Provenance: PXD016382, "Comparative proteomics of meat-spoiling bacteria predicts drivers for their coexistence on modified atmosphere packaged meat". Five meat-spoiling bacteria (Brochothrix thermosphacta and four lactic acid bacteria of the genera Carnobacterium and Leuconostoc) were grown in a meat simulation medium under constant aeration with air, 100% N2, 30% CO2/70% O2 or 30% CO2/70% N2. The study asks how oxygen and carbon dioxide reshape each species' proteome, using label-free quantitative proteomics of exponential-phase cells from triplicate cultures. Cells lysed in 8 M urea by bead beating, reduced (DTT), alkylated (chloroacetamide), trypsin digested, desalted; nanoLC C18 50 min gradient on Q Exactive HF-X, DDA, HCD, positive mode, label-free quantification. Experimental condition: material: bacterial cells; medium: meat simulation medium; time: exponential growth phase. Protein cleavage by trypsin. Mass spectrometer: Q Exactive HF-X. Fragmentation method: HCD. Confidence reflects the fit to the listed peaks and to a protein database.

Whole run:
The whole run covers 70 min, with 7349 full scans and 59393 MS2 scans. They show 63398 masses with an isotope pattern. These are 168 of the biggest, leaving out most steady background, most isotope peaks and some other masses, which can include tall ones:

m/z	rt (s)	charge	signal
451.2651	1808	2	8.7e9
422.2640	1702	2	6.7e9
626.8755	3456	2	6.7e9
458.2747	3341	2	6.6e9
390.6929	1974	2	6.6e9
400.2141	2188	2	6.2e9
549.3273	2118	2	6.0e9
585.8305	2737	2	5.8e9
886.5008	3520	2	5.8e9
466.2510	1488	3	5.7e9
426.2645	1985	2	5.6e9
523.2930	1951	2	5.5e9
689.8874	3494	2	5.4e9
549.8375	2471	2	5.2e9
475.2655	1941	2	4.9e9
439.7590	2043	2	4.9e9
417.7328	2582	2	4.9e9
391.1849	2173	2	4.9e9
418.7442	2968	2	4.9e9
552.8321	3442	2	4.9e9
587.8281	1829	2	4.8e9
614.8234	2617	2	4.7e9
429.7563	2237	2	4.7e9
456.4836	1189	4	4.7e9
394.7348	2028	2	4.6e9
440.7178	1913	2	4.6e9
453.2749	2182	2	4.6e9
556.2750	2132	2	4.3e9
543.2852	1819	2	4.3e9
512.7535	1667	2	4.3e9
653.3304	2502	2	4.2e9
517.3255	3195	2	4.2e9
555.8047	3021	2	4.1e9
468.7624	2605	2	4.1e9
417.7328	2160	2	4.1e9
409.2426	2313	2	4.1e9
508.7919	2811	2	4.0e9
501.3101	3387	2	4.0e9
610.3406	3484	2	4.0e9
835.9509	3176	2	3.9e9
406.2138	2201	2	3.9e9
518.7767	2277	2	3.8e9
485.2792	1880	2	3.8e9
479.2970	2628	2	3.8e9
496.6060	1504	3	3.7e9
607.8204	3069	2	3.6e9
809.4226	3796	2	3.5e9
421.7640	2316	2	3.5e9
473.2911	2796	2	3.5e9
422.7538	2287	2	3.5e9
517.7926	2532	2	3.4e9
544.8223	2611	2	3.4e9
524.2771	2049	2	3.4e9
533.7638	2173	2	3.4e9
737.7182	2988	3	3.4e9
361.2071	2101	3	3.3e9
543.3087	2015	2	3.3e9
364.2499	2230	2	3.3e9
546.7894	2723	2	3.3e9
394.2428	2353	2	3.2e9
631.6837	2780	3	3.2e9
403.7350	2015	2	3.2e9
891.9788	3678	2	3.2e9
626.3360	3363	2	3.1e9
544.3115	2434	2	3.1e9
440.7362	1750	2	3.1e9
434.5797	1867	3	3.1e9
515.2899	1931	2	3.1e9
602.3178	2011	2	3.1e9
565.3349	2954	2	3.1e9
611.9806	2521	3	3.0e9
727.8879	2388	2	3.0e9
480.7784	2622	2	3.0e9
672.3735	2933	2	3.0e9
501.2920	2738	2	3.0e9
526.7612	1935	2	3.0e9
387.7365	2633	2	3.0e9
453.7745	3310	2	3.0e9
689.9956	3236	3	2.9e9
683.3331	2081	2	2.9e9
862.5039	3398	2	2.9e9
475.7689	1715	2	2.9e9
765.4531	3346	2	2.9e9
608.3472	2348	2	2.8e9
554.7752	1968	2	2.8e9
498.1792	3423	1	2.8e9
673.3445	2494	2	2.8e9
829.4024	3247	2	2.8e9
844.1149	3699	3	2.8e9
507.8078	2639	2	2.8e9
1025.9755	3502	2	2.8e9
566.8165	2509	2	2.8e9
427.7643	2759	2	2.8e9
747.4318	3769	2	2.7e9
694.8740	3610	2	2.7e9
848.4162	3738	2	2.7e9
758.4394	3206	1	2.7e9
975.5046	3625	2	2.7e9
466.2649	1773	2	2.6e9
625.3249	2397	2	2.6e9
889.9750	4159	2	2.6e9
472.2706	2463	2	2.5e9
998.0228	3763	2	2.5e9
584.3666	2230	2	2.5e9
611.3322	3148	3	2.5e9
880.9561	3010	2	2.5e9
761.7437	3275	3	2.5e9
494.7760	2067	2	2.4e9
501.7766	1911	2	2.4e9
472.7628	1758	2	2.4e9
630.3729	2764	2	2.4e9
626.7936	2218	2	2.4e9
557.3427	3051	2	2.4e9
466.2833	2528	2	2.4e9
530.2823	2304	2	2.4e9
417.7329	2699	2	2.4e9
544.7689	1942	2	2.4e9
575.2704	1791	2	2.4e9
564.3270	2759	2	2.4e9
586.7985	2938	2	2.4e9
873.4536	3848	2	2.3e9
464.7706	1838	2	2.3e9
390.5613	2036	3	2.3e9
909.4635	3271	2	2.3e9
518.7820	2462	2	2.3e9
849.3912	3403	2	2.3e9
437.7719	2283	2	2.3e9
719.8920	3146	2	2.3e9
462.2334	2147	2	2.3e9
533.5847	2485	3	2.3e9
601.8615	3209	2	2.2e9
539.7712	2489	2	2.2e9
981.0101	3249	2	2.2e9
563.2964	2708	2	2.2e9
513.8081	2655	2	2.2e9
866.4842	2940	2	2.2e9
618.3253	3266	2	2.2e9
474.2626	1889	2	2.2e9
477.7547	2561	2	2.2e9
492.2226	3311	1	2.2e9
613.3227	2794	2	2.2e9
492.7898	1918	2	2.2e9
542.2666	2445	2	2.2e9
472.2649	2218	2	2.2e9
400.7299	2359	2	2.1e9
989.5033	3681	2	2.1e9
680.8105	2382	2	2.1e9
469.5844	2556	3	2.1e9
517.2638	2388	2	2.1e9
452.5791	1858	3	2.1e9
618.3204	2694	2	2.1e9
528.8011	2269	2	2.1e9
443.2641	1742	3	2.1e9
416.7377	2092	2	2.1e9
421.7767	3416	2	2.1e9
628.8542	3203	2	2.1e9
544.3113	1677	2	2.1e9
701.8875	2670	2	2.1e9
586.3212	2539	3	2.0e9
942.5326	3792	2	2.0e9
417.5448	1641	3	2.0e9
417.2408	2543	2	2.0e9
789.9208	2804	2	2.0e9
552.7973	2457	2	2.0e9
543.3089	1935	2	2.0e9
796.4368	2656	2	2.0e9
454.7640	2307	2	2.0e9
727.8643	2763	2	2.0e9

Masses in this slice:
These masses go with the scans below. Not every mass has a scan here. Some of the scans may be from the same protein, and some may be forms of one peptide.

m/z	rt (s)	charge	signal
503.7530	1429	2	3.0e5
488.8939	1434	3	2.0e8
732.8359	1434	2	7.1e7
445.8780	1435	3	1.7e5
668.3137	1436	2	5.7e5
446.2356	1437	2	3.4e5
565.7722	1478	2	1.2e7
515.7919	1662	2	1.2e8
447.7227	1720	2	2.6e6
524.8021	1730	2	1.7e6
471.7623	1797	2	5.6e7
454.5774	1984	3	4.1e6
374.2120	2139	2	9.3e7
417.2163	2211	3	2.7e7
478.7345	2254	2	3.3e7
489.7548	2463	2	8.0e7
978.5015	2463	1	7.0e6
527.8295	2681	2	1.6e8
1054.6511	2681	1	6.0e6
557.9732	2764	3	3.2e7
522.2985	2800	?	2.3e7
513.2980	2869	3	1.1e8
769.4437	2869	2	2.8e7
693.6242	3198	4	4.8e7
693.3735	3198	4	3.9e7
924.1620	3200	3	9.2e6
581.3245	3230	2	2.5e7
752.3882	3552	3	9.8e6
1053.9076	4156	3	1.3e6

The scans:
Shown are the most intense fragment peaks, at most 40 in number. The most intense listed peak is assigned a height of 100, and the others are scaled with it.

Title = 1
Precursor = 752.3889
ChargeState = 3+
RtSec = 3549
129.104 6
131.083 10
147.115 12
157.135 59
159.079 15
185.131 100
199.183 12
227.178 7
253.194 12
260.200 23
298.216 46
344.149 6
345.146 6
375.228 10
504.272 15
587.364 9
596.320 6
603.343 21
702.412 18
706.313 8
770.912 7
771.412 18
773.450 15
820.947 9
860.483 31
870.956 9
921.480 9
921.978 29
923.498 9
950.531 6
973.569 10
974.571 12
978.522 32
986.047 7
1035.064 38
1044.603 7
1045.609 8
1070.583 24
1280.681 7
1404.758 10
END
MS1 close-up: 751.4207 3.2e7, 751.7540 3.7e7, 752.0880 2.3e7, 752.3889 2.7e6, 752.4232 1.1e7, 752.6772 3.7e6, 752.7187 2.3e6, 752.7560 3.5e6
Best hit: SAADAVADITVSVVHLPSEDMK
Conf.: 60%
Matched peaks: 129.104 = y1-H2O; 131.083 = a2; 147.115 = y1; 159.079 = b2; 345.146 = b4; 706.313 = y6; 870.956 = y16²⁺
Probably mixed in: IALLSDVHGNSTALSAVVEDLK, 3+, precursor 751.42. Ions: 185.131 = b2; 260.200 = y2; 298.216 = b3; 375.228 = y3; 504.272 = y4; 603.343 = y5; 702.412 = y6; 773.450 = y7; 860.483 = y8; 973.569 = y9; 1044.603 = y10

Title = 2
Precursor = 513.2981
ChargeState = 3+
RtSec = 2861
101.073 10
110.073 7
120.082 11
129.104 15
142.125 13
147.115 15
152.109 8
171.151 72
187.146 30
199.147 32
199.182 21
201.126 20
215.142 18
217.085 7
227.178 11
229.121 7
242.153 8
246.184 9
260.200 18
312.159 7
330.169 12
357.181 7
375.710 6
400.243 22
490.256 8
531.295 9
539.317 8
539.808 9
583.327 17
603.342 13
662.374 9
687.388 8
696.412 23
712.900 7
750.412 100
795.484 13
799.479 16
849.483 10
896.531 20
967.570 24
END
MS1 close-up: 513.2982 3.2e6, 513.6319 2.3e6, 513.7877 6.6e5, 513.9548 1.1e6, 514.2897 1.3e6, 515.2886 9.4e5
Best hit: LTDLQATVLAHDIK
Conf.: 99%
Matched peaks: 101.073 = imm Q; 110.073 = imm H; 129.104 = y1-H2O; 147.115 = y1; 187.146 = a2; 215.142 = b2; 260.200 = y2; 312.159 = b3-H2O; 330.169 = b3; 357.181 = internal-DLQ; 539.317 = y10-H2O²⁺; 539.808 = y10-NH3²⁺; 583.327 = y5; 662.374 = y12²⁺; 687.388 = b13-H2O²⁺; 696.412 = y6; 712.900 = y13²⁺; 795.484 = y7; 896.531 = y8; 967.570 = y9

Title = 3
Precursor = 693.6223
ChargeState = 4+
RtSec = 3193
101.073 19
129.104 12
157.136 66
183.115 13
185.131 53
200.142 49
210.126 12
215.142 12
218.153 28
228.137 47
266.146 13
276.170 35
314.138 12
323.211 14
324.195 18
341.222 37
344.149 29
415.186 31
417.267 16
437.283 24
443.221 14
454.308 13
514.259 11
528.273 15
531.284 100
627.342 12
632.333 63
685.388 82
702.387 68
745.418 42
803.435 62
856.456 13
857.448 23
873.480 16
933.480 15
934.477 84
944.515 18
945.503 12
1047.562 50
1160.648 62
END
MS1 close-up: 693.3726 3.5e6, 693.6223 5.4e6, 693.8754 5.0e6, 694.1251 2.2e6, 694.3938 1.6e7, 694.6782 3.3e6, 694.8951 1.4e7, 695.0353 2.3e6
Best hit: LADDLVTDQKDKLEEIAQLTPTDAK selected as M+1
Conf.: 90%
Matched peaks: 101.073 = imm Q; 129.104 = y1-H2O; 157.136 = a2; 185.131 = b2; 200.142 = y2-H2O; 218.153 = y2; 266.146 = y5²⁺; 314.138 = internal-PTD; 344.149 = internal-DDL; 415.186 = b4; 443.221 = internal-DDLV; 514.259 = y5-NH3; 528.273 = b5; 531.284 = y5; 627.342 = b6; 632.333 = y6; 745.418 = y7; 856.456 = y8-NH3; 857.448 = b15²⁺; 873.480 = y8; 944.515 = y9

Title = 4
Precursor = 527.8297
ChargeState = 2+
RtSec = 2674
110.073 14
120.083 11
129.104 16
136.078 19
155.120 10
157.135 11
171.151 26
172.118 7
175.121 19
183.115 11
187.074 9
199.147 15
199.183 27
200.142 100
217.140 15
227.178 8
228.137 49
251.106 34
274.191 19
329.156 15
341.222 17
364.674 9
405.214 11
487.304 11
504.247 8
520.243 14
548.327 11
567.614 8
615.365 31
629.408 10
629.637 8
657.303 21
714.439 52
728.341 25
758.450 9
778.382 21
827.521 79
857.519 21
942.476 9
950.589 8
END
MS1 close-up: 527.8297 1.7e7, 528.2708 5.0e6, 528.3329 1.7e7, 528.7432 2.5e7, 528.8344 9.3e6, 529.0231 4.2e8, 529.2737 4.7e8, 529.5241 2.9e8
Best hit: NIIVQAIQR
Conf.: 99%
Matched peaks: 175.121 = y1; 199.183 = internal-II-CO; 200.142 = a2; 227.178 = internal-II; 228.137 = b2; 341.222 = b3; 487.304 = y4; 615.365 = y5; 714.439 = y6; 827.521 = y7

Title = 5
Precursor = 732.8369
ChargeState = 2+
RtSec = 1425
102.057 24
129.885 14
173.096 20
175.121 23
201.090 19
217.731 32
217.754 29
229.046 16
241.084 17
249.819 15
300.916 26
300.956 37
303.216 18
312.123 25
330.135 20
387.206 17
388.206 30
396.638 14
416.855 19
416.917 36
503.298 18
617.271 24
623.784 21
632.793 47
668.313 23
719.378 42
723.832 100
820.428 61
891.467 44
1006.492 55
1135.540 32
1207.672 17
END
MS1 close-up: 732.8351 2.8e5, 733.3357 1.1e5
Best hit: EAEEDATSEAEKR
Conf.: 99%
Matched peaks: 102.057 = a1; 173.096 = a2; 175.121 = y1; 201.090 = b2; 303.216 = y2; 312.123 = b3-H2O; 330.135 = b3; 503.298 = y4; 623.784 = y11-H2O²⁺; 632.793 = y11²⁺; 668.313 = y12²⁺; 719.378 = y6; 723.832 = prec-H2O²⁺; 820.428 = y7; 891.467 = y8; 1006.492 = y9; 1135.540 = y10

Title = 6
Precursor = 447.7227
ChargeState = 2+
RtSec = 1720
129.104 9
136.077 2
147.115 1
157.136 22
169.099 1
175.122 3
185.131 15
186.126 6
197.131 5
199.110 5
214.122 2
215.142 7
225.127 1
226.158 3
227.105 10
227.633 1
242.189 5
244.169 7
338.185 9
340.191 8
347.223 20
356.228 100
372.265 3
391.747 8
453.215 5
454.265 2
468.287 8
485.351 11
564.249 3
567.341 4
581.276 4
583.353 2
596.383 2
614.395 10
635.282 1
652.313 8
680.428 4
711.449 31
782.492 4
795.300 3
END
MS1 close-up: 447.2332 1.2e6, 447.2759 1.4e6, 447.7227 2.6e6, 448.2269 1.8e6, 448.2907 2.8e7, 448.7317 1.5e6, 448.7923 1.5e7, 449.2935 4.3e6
Best hit: ELAQDYR
Conf.: 90%
Matched peaks: 136.077 = imm Y; 175.122 = y1; 215.142 = a2; 225.127 = b2-H2O; 338.185 = y2; 453.215 = y3; 564.249 = y4-NH3; 581.276 = y4; 635.282 = y5-NH3; 652.313 = y5
Probably mixed in: IAPELKPK, 2+, precursor 448.29. Ions: 147.115 = y1; 185.131 = b2; 244.169 = y2; 372.265 = y3; 485.351 = y4; 614.395 = y5; 711.449 = y6; 782.492 = y7

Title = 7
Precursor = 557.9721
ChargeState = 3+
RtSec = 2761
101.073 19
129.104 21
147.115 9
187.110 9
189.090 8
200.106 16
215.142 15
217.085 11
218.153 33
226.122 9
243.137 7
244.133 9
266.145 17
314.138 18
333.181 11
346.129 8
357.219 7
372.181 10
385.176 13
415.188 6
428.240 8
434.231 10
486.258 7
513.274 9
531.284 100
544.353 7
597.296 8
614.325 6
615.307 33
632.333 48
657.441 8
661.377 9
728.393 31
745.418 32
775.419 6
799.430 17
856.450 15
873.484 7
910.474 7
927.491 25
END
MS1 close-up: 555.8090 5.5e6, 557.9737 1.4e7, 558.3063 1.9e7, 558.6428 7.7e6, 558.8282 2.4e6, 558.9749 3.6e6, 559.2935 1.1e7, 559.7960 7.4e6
Best hit: DKLEEIAQLTPTDAK
Conf.: 99%
Matched peaks: 101.073 = imm Q; 129.104 = y1-H2O; 147.115 = y1; 189.090 = internal-TD-CO; 200.106 = internal-AQ; 215.142 = internal-LT; 217.085 = internal-TD; 218.153 = y2; 226.122 = b2-H2O; 243.137 = internal-LE; 244.133 = b2; 266.145 = y5²⁺; 314.138 = internal-PTD; 333.181 = y3; 357.219 = b3; 372.181 = internal-LEE; 385.176 = internal-PTDA; 415.188 = internal-TPTD; 428.240 = y8-H2O²⁺; 434.231 = y4; 486.258 = b4; 513.274 = y5-H2O; 531.284 = y5; 597.296 = b5-H2O; 614.325 = y6-H2O; 615.307 = b5; 632.333 = y6; 728.393 = b6; 745.418 = y7; 799.430 = b7; 856.450 = y8-NH3; 873.484 = y8; 927.491 = b8

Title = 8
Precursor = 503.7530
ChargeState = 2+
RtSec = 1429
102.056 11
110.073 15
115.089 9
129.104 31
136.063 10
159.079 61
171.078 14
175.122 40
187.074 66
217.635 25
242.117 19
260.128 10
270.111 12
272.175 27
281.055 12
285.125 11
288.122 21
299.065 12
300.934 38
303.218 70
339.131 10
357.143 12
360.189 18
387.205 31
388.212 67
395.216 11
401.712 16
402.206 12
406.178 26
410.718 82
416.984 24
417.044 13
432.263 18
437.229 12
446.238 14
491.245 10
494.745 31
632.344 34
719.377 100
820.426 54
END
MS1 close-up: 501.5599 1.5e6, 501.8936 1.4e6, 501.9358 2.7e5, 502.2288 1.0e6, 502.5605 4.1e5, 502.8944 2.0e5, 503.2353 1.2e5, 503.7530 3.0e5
Compared with scan 5, the neutral mass is about 458.17 Da lighter. Shared peaks include that scan's y1, y2, y6 and y7.
Best hit: DATSEAEKR
Conf.: 99%
Matched peaks: 102.056 = imm E; 159.079 = a2; 175.122 = y1; 187.074 = b2; 260.128 = a3; 270.111 = b3-H2O; 288.122 = b3; 303.218 = y2; 357.143 = b4-H2O; 360.189 = y6²⁺; 401.712 = y7-H2O²⁺; 402.206 = y7-NH3²⁺; 410.718 = y7²⁺; 432.263 = y3; 437.229 = y8-H2O²⁺; 446.238 = y8²⁺; 494.745 = prec-H2O²⁺; 632.344 = y5; 719.377 = y6; 820.426 = y7

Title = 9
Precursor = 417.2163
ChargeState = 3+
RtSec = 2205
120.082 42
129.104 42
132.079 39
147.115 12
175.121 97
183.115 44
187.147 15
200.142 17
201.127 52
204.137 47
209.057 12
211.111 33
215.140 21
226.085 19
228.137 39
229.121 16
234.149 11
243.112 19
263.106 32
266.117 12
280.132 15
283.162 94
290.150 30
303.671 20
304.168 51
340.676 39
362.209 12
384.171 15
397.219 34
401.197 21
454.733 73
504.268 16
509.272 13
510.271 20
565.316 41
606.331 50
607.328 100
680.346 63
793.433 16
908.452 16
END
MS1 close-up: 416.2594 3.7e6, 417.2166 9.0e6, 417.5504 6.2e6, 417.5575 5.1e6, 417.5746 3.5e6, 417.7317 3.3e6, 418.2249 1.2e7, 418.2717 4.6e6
Best hit: NQVDIDFKDR
Conf.: 99%
Matched peaks: 120.082 = imm F; 175.121 = y1; 200.142 = internal-QV-CO; 201.127 = internal-DI-CO; 226.085 = b2-NH3; 228.137 = internal-QV; 229.121 = internal-DI; 243.112 = b2; 263.106 = internal-DF; 283.162 = y4²⁺; 290.150 = y2; 340.676 = y5²⁺; 397.219 = y6²⁺; 454.733 = y7²⁺; 504.268 = y8²⁺; 565.316 = y4; 680.346 = y5; 793.433 = y6; 908.452 = y7

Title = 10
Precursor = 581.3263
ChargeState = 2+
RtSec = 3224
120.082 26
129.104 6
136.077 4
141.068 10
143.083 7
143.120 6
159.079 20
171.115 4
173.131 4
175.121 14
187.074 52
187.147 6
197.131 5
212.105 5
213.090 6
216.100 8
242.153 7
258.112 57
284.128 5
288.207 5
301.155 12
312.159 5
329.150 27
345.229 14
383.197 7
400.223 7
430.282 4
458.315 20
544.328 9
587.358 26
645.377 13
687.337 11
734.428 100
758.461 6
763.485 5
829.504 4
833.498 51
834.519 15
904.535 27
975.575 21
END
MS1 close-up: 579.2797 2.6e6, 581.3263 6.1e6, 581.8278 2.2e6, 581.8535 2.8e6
Best hit: GEAAVFELGLR
Conf.: 99%
Matched peaks: 120.082 = imm F; 143.083 = internal-AA; 143.120 = internal-AV-CO; 159.079 = a2; 171.115 = internal-AV; 175.121 = y1; 187.074 = b2; 242.153 = internal-AAV; 258.112 = b3; 288.207 = y2; 301.155 = a4; 329.150 = b4; 345.229 = y3; 458.315 = y4; 587.358 = y5; 734.428 = y6; 833.498 = y7; 904.535 = y8; 975.575 = y9

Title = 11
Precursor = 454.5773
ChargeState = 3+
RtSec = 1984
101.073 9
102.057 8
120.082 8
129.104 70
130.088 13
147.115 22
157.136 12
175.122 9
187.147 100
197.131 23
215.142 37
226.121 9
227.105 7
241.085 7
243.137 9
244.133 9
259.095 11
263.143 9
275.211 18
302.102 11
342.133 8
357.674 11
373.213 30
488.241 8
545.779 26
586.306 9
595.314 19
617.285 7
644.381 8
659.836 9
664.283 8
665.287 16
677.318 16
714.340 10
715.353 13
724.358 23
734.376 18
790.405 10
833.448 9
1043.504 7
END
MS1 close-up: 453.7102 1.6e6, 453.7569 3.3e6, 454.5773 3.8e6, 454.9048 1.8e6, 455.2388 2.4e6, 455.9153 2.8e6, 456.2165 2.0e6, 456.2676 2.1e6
Best hit: LADDLVTDQKDK selected as M+1
Conf.: 75%
Matched peaks: 130.088 = y1-NH3; 147.115 = y1; 157.136 = a2; 244.133 = y2-H2O; 373.213 = y3-NH3; 734.376 = y6; 833.448 = y7

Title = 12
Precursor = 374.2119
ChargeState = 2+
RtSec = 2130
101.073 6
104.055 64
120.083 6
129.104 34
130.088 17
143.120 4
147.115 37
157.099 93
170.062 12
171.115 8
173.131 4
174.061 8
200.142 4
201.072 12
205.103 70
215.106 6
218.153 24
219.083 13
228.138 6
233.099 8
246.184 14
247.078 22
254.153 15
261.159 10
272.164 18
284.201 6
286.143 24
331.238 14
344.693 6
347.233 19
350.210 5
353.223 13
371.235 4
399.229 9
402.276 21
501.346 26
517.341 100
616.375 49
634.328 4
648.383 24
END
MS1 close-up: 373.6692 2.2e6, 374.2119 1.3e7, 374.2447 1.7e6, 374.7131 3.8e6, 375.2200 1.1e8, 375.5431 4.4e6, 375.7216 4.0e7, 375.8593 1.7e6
Best hit: MDVALAK
Conf.: 99%
Matched peaks: 104.055 = imm M; 129.104 = y1-H2O; 130.088 = y1-NH3; 147.115 = y1; 200.142 = y2-H2O; 218.153 = y2; 219.083 = a2; 247.078 = b2; 284.201 = internal-VAL; 286.143 = internal-DVA; 331.238 = y3; 399.229 = internal-DVAL; 402.276 = y4; 501.346 = y5; 616.375 = y6

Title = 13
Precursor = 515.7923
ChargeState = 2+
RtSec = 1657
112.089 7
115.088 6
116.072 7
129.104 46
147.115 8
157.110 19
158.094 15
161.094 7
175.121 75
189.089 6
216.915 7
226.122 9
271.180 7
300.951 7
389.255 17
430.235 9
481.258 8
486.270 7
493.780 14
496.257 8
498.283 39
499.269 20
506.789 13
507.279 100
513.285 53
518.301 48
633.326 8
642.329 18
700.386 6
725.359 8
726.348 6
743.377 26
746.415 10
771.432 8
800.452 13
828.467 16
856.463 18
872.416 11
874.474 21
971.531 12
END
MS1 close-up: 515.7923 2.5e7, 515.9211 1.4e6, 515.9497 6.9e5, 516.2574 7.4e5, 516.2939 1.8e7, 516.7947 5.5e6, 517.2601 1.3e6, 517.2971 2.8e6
Best hit: RQIDETIR
Conf.: 99%
Matched peaks: 112.089 = imm R-NH3; 157.110 = y1-H2O; 158.094 = y1-NH3; 175.121 = y1; 271.180 = y2-NH3; 389.255 = y3; 496.257 = b4-NH3; 506.789 = prec-H2O²⁺; 507.279 = prec-NH3²⁺; 513.285 = b4; 518.301 = y4; 633.326 = y5; 642.329 = b5; 726.348 = b6-NH3; 743.377 = b6; 746.415 = y6; 828.467 = a7; 856.463 = b7; 874.474 = y7

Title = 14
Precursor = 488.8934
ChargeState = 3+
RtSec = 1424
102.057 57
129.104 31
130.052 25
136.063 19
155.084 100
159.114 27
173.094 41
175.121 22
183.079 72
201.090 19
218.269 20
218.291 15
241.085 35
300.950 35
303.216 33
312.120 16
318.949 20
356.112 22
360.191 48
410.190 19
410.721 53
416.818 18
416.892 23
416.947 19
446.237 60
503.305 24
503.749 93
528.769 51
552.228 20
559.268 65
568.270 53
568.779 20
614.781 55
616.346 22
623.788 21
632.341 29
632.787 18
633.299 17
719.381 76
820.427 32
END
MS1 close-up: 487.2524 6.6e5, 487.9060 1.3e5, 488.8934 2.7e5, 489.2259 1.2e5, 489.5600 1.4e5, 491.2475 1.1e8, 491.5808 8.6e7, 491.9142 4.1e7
The same neutral mass as scan 5, at another charge and at about the same time. Recurring here: scan 5's b2, y1, y2, y4, y6, y7 and y11²⁺.
Best hit: EAEEDATSEAEKR
Conf.: 99%
Matched peaks: 102.057 = a1; 173.094 = a2; 175.121 = y1; 183.079 = b2-H2O; 201.090 = b2; 303.216 = y2; 312.120 = b3-H2O; 360.191 = y6²⁺; 410.721 = y7²⁺; 446.237 = y8²⁺; 503.305 = y4; 503.749 = y9²⁺; 559.268 = y10-H2O²⁺; 568.270 = y10²⁺; 623.788 = y11-H2O²⁺; 632.341 = y5; 632.787 = y11²⁺; 719.381 = y6; 820.427 = y7

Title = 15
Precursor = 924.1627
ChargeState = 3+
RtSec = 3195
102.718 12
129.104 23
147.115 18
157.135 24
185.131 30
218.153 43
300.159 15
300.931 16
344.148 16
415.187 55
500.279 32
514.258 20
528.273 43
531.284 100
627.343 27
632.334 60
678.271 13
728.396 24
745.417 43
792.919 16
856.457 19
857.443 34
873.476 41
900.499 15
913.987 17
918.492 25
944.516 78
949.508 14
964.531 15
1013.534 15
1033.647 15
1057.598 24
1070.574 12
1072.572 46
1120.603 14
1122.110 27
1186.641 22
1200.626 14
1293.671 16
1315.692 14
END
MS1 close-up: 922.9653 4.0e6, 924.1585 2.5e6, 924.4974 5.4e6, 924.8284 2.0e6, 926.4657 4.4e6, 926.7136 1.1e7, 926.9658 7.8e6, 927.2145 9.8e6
Compared with scan 7, this peptide measures about 1098.57 Da heavier. The peaks in common include scan 7's y1, y2, y5, y6, y7 and y8.
Best hit: LADDLVTDQKDKLEEIAQLTPTDAK
Conf.: 99%
Matched peaks: 129.104 = y1-H2O; 147.115 = y1; 157.135 = a2; 185.131 = b2; 218.153 = y2; 300.159 = b3; 344.148 = internal-DDL; 415.187 = b4; 500.279 = a5; 514.258 = y5-NH3; 528.273 = b5; 531.284 = y5; 627.343 = b6; 632.334 = y6; 728.396 = b7; 745.417 = y7; 792.919 = b14²⁺; 856.457 = y8-NH3; 857.443 = b15²⁺; 873.476 = y8; 900.499 = y16²⁺; 913.987 = b16²⁺; 918.492 = prec-NH3³⁺; 944.516 = y9; 949.508 = b17²⁺; 964.531 = y17²⁺; 1013.534 = b18²⁺; 1057.598 = y10; 1072.572 = y19²⁺; 1120.603 = b20²⁺; 1122.110 = y20²⁺; 1186.641 = y11; 1293.671 = y23²⁺; 1315.692 = y12

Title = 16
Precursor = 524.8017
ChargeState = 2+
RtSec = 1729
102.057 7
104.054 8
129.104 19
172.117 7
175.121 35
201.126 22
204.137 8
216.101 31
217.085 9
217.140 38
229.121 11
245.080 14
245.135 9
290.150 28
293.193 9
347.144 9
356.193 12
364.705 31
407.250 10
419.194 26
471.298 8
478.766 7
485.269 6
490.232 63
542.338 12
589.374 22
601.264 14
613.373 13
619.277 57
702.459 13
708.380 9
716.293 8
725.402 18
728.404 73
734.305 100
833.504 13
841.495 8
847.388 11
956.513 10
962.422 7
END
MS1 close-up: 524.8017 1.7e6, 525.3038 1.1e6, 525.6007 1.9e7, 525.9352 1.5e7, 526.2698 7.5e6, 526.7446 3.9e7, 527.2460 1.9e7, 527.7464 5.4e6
Best hit: not identified

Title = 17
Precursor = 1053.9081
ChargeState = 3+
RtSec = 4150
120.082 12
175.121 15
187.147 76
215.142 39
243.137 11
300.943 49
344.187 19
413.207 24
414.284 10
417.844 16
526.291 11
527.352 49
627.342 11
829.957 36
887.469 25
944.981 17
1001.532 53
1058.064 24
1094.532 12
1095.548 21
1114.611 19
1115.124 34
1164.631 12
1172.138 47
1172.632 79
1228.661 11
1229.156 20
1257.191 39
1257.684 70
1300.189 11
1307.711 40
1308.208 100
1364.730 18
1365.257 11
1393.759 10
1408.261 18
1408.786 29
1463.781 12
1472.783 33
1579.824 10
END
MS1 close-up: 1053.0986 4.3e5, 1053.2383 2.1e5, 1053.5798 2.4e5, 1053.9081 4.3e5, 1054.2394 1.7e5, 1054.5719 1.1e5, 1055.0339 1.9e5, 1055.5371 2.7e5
Best hit: TLESLTGIDLIIDDTPESVVLSGFDPVRR selected as M+2
Conf.: 90%
Matched peaks: 120.082 = imm F; 175.121 = y1; 187.147 = a2; 215.142 = b2; 344.187 = b3; 413.207 = b4-H2O; 526.291 = b5-H2O; 527.352 = y4; 627.342 = b6-H2O; 829.957 = y15²⁺; 887.469 = y16²⁺; 944.981 = y17²⁺; 1001.532 = y18²⁺; 1058.064 = y19²⁺; 1114.611 = y20²⁺; 1172.138 = y21²⁺; 1172.632 = y21²⁺ isotope; 1228.661 = y22²⁺; 1229.156 = y22²⁺ isotope; 1257.191 = y23²⁺; 1257.684 = y23²⁺ isotope; 1307.711 = y24²⁺; 1308.208 = y24²⁺ isotope; 1463.781 = y27-NH3²⁺

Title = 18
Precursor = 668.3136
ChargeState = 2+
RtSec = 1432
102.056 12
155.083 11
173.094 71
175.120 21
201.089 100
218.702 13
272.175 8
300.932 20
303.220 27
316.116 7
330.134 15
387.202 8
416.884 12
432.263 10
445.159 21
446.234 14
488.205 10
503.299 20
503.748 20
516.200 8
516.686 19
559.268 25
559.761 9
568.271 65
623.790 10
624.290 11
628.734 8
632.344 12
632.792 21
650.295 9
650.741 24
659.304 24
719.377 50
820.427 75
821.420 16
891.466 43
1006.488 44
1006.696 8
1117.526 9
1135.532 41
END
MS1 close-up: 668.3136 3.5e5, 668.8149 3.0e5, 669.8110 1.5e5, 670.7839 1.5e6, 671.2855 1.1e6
Against scan 14, the neutral mass is about 129.05 Da lighter. The two peak together, so the shorter may have broken off the longer in the ion source. Shared peaks include that scan's y4, y5, y6, y7, y8²⁺, y9²⁺, y10²⁺ and y11²⁺.
Best hit: AEEDATSEAEKR
Conf.: 99%
Matched peaks: 102.056 = imm E; 173.094 = a2; 175.120 = y1; 201.089 = b2; 303.220 = y2; 316.116 = internal-EDA; 330.134 = b3; 432.263 = y3; 445.159 = b4; 446.234 = y8²⁺; 488.205 = a5; 503.299 = y4; 503.748 = y9²⁺; 516.200 = b5; 559.268 = y10-H2O²⁺; 559.761 = y10-NH3²⁺; 568.271 = y10²⁺; 623.790 = y11-H2O²⁺; 624.290 = y11-NH3²⁺; 632.344 = y5; 632.792 = y11²⁺; 659.304 = prec-H2O²⁺; 719.377 = y6; 820.427 = y7; 891.466 = y8; 1006.488 = y9; 1117.526 = y10-H2O; 1135.532 = y10

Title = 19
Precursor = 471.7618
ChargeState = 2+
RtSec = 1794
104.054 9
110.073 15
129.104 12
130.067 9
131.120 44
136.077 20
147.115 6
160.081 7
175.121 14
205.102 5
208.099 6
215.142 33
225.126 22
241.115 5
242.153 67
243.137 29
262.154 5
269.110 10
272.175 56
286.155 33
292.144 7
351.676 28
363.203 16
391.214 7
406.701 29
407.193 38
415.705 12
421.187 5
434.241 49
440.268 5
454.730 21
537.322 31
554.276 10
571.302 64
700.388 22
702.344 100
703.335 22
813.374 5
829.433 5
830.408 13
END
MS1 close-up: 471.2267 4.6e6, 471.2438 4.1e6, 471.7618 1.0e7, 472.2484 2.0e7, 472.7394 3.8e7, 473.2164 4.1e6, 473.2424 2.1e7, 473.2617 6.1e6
Best hit: LEYPGHVK
Conf.: 99%
Matched peaks: 110.073 = imm H; 129.104 = y1-H2O; 136.077 = imm Y; 147.115 = y1; 215.142 = a2; 225.126 = b2-H2O; 243.137 = b2; 292.144 = internal-PGH; 391.214 = internal-PGHV; 440.268 = y4; 537.322 = y5; 700.388 = y6; 829.433 = y7

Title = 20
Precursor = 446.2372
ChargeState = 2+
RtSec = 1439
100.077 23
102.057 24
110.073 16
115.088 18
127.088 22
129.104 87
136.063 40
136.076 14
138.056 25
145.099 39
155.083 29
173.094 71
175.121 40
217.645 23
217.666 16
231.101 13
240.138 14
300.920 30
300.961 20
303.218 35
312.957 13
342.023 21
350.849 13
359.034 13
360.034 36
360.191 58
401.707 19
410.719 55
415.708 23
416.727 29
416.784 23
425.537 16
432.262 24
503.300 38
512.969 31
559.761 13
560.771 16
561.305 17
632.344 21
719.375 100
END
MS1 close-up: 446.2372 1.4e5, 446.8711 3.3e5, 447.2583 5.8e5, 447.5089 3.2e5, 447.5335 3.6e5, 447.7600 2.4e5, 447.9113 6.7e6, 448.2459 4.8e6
Relative to scan 8, the neutral mass is about 115.03 Da lighter. Recurring here: scan 8's y1, y2, y3, y5, y6, y6²⁺ and y7²⁺. Moved by the same mass: that scan's b3 to 173.094 (b2 here).
Best hit: ATSEAEKR
Conf.: 99%
Matched peaks: 102.057 = imm E; 145.099 = a2; 155.083 = b2-H2O; 173.094 = b2; 175.121 = y1; 303.218 = y2; 360.191 = y6²⁺; 401.707 = y7-H2O²⁺; 410.719 = y7²⁺; 432.262 = y3; 503.300 = y4; 632.344 = y5; 719.375 = y6

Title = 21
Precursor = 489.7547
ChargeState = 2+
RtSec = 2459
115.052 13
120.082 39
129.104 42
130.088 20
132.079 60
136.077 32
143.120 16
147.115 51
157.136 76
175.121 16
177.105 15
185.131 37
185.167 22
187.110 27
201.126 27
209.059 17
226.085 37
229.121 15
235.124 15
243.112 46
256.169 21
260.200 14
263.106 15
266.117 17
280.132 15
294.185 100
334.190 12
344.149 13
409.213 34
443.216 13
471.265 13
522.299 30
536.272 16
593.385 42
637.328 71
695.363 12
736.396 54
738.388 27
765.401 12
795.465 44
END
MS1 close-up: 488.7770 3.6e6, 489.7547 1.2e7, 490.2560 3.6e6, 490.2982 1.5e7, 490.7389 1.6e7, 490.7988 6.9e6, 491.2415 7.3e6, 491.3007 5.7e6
Compared with scan 9, this peptide measures about 271.13 Da lighter. The peaks in common include that scan's b2. Shifted by that mass: that scan's y4 to 294.185 (y2 here), y5 to 409.213 (y3 here), y6 to 522.299 (y4 here), y7 to 637.328 (y5 here).
Best hit: NQVDIDFK
Conf.: 99%
Matched peaks: 120.082 = imm F; 129.104 = y1-H2O; 130.088 = y1-NH3; 147.115 = y1; 201.126 = internal-DI-CO; 226.085 = b2-NH3; 229.121 = internal-DI; 243.112 = b2; 263.106 = internal-DF; 294.185 = y2; 344.149 = internal-DID; 409.213 = y3; 443.216 = internal-VDID; 522.299 = y4; 637.328 = y5; 736.396 = y6

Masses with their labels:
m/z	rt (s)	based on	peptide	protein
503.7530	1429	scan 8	DATSEAEKR	rny
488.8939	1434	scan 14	EAEEDATSEAEKR	rny
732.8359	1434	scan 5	EAEEDATSEAEKR	rny
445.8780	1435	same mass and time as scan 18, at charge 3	AEEDATSEAEKR	rny
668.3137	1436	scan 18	AEEDATSEAEKR	rny
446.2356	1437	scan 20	ATSEAEKR	rny
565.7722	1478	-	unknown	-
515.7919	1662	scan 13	RQIDETIR	rny
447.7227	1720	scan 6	ELAQDYR	rny
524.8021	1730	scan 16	unknown	-
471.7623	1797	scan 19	LEYPGHVK	rny
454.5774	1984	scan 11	LADDLVTDQKDK selected as M+1 (uncertain)	rny, if the peptide is right
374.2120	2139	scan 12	MDVALAK	rny
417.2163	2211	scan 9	NQVDIDFKDR	rny
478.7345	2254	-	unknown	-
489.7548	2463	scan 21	NQVDIDFK	rny
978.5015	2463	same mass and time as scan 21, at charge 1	NQVDIDFK	rny
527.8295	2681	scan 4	NIIVQAIQR	rny
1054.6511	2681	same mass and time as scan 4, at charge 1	NIIVQAIQR	rny
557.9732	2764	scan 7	DKLEEIAQLTPTDAK	rny
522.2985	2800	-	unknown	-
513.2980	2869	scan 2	LTDLQATVLAHDIK	rny
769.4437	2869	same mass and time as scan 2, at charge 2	LTDLQATVLAHDIK	rny
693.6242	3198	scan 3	LADDLVTDQKDKLEEIAQLTPTDAK selected as M+1	rny
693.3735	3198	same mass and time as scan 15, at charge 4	LADDLVTDQKDKLEEIAQLTPTDAK	rny
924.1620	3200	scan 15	LADDLVTDQKDKLEEIAQLTPTDAK	rny
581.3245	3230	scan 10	GEAAVFELGLR	rny
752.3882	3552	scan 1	SAADAVADITVSVVHLPSEDMK (uncertain)	rny, if the peptide is right
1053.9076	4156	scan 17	TLESLTGIDLIIDDTPESVVLSGFDPVRR selected as M+2	rny

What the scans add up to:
- Scans 2, 3, 4, 5, 6, 7, 8, 9, 10, 12, 13, 14, 15, 17, 18, 19, 20 and 21: 16 peptides of Ribonuclease Y (rny, A0A9Q3XTL3). These scans cover residues 62-78, 130-154, 175-187, 190-198, 233-261, 291-298, 301-311, 354-360, 477-490 and 497-504 of its 518 residues. Scans 1 and 11 may belong here too.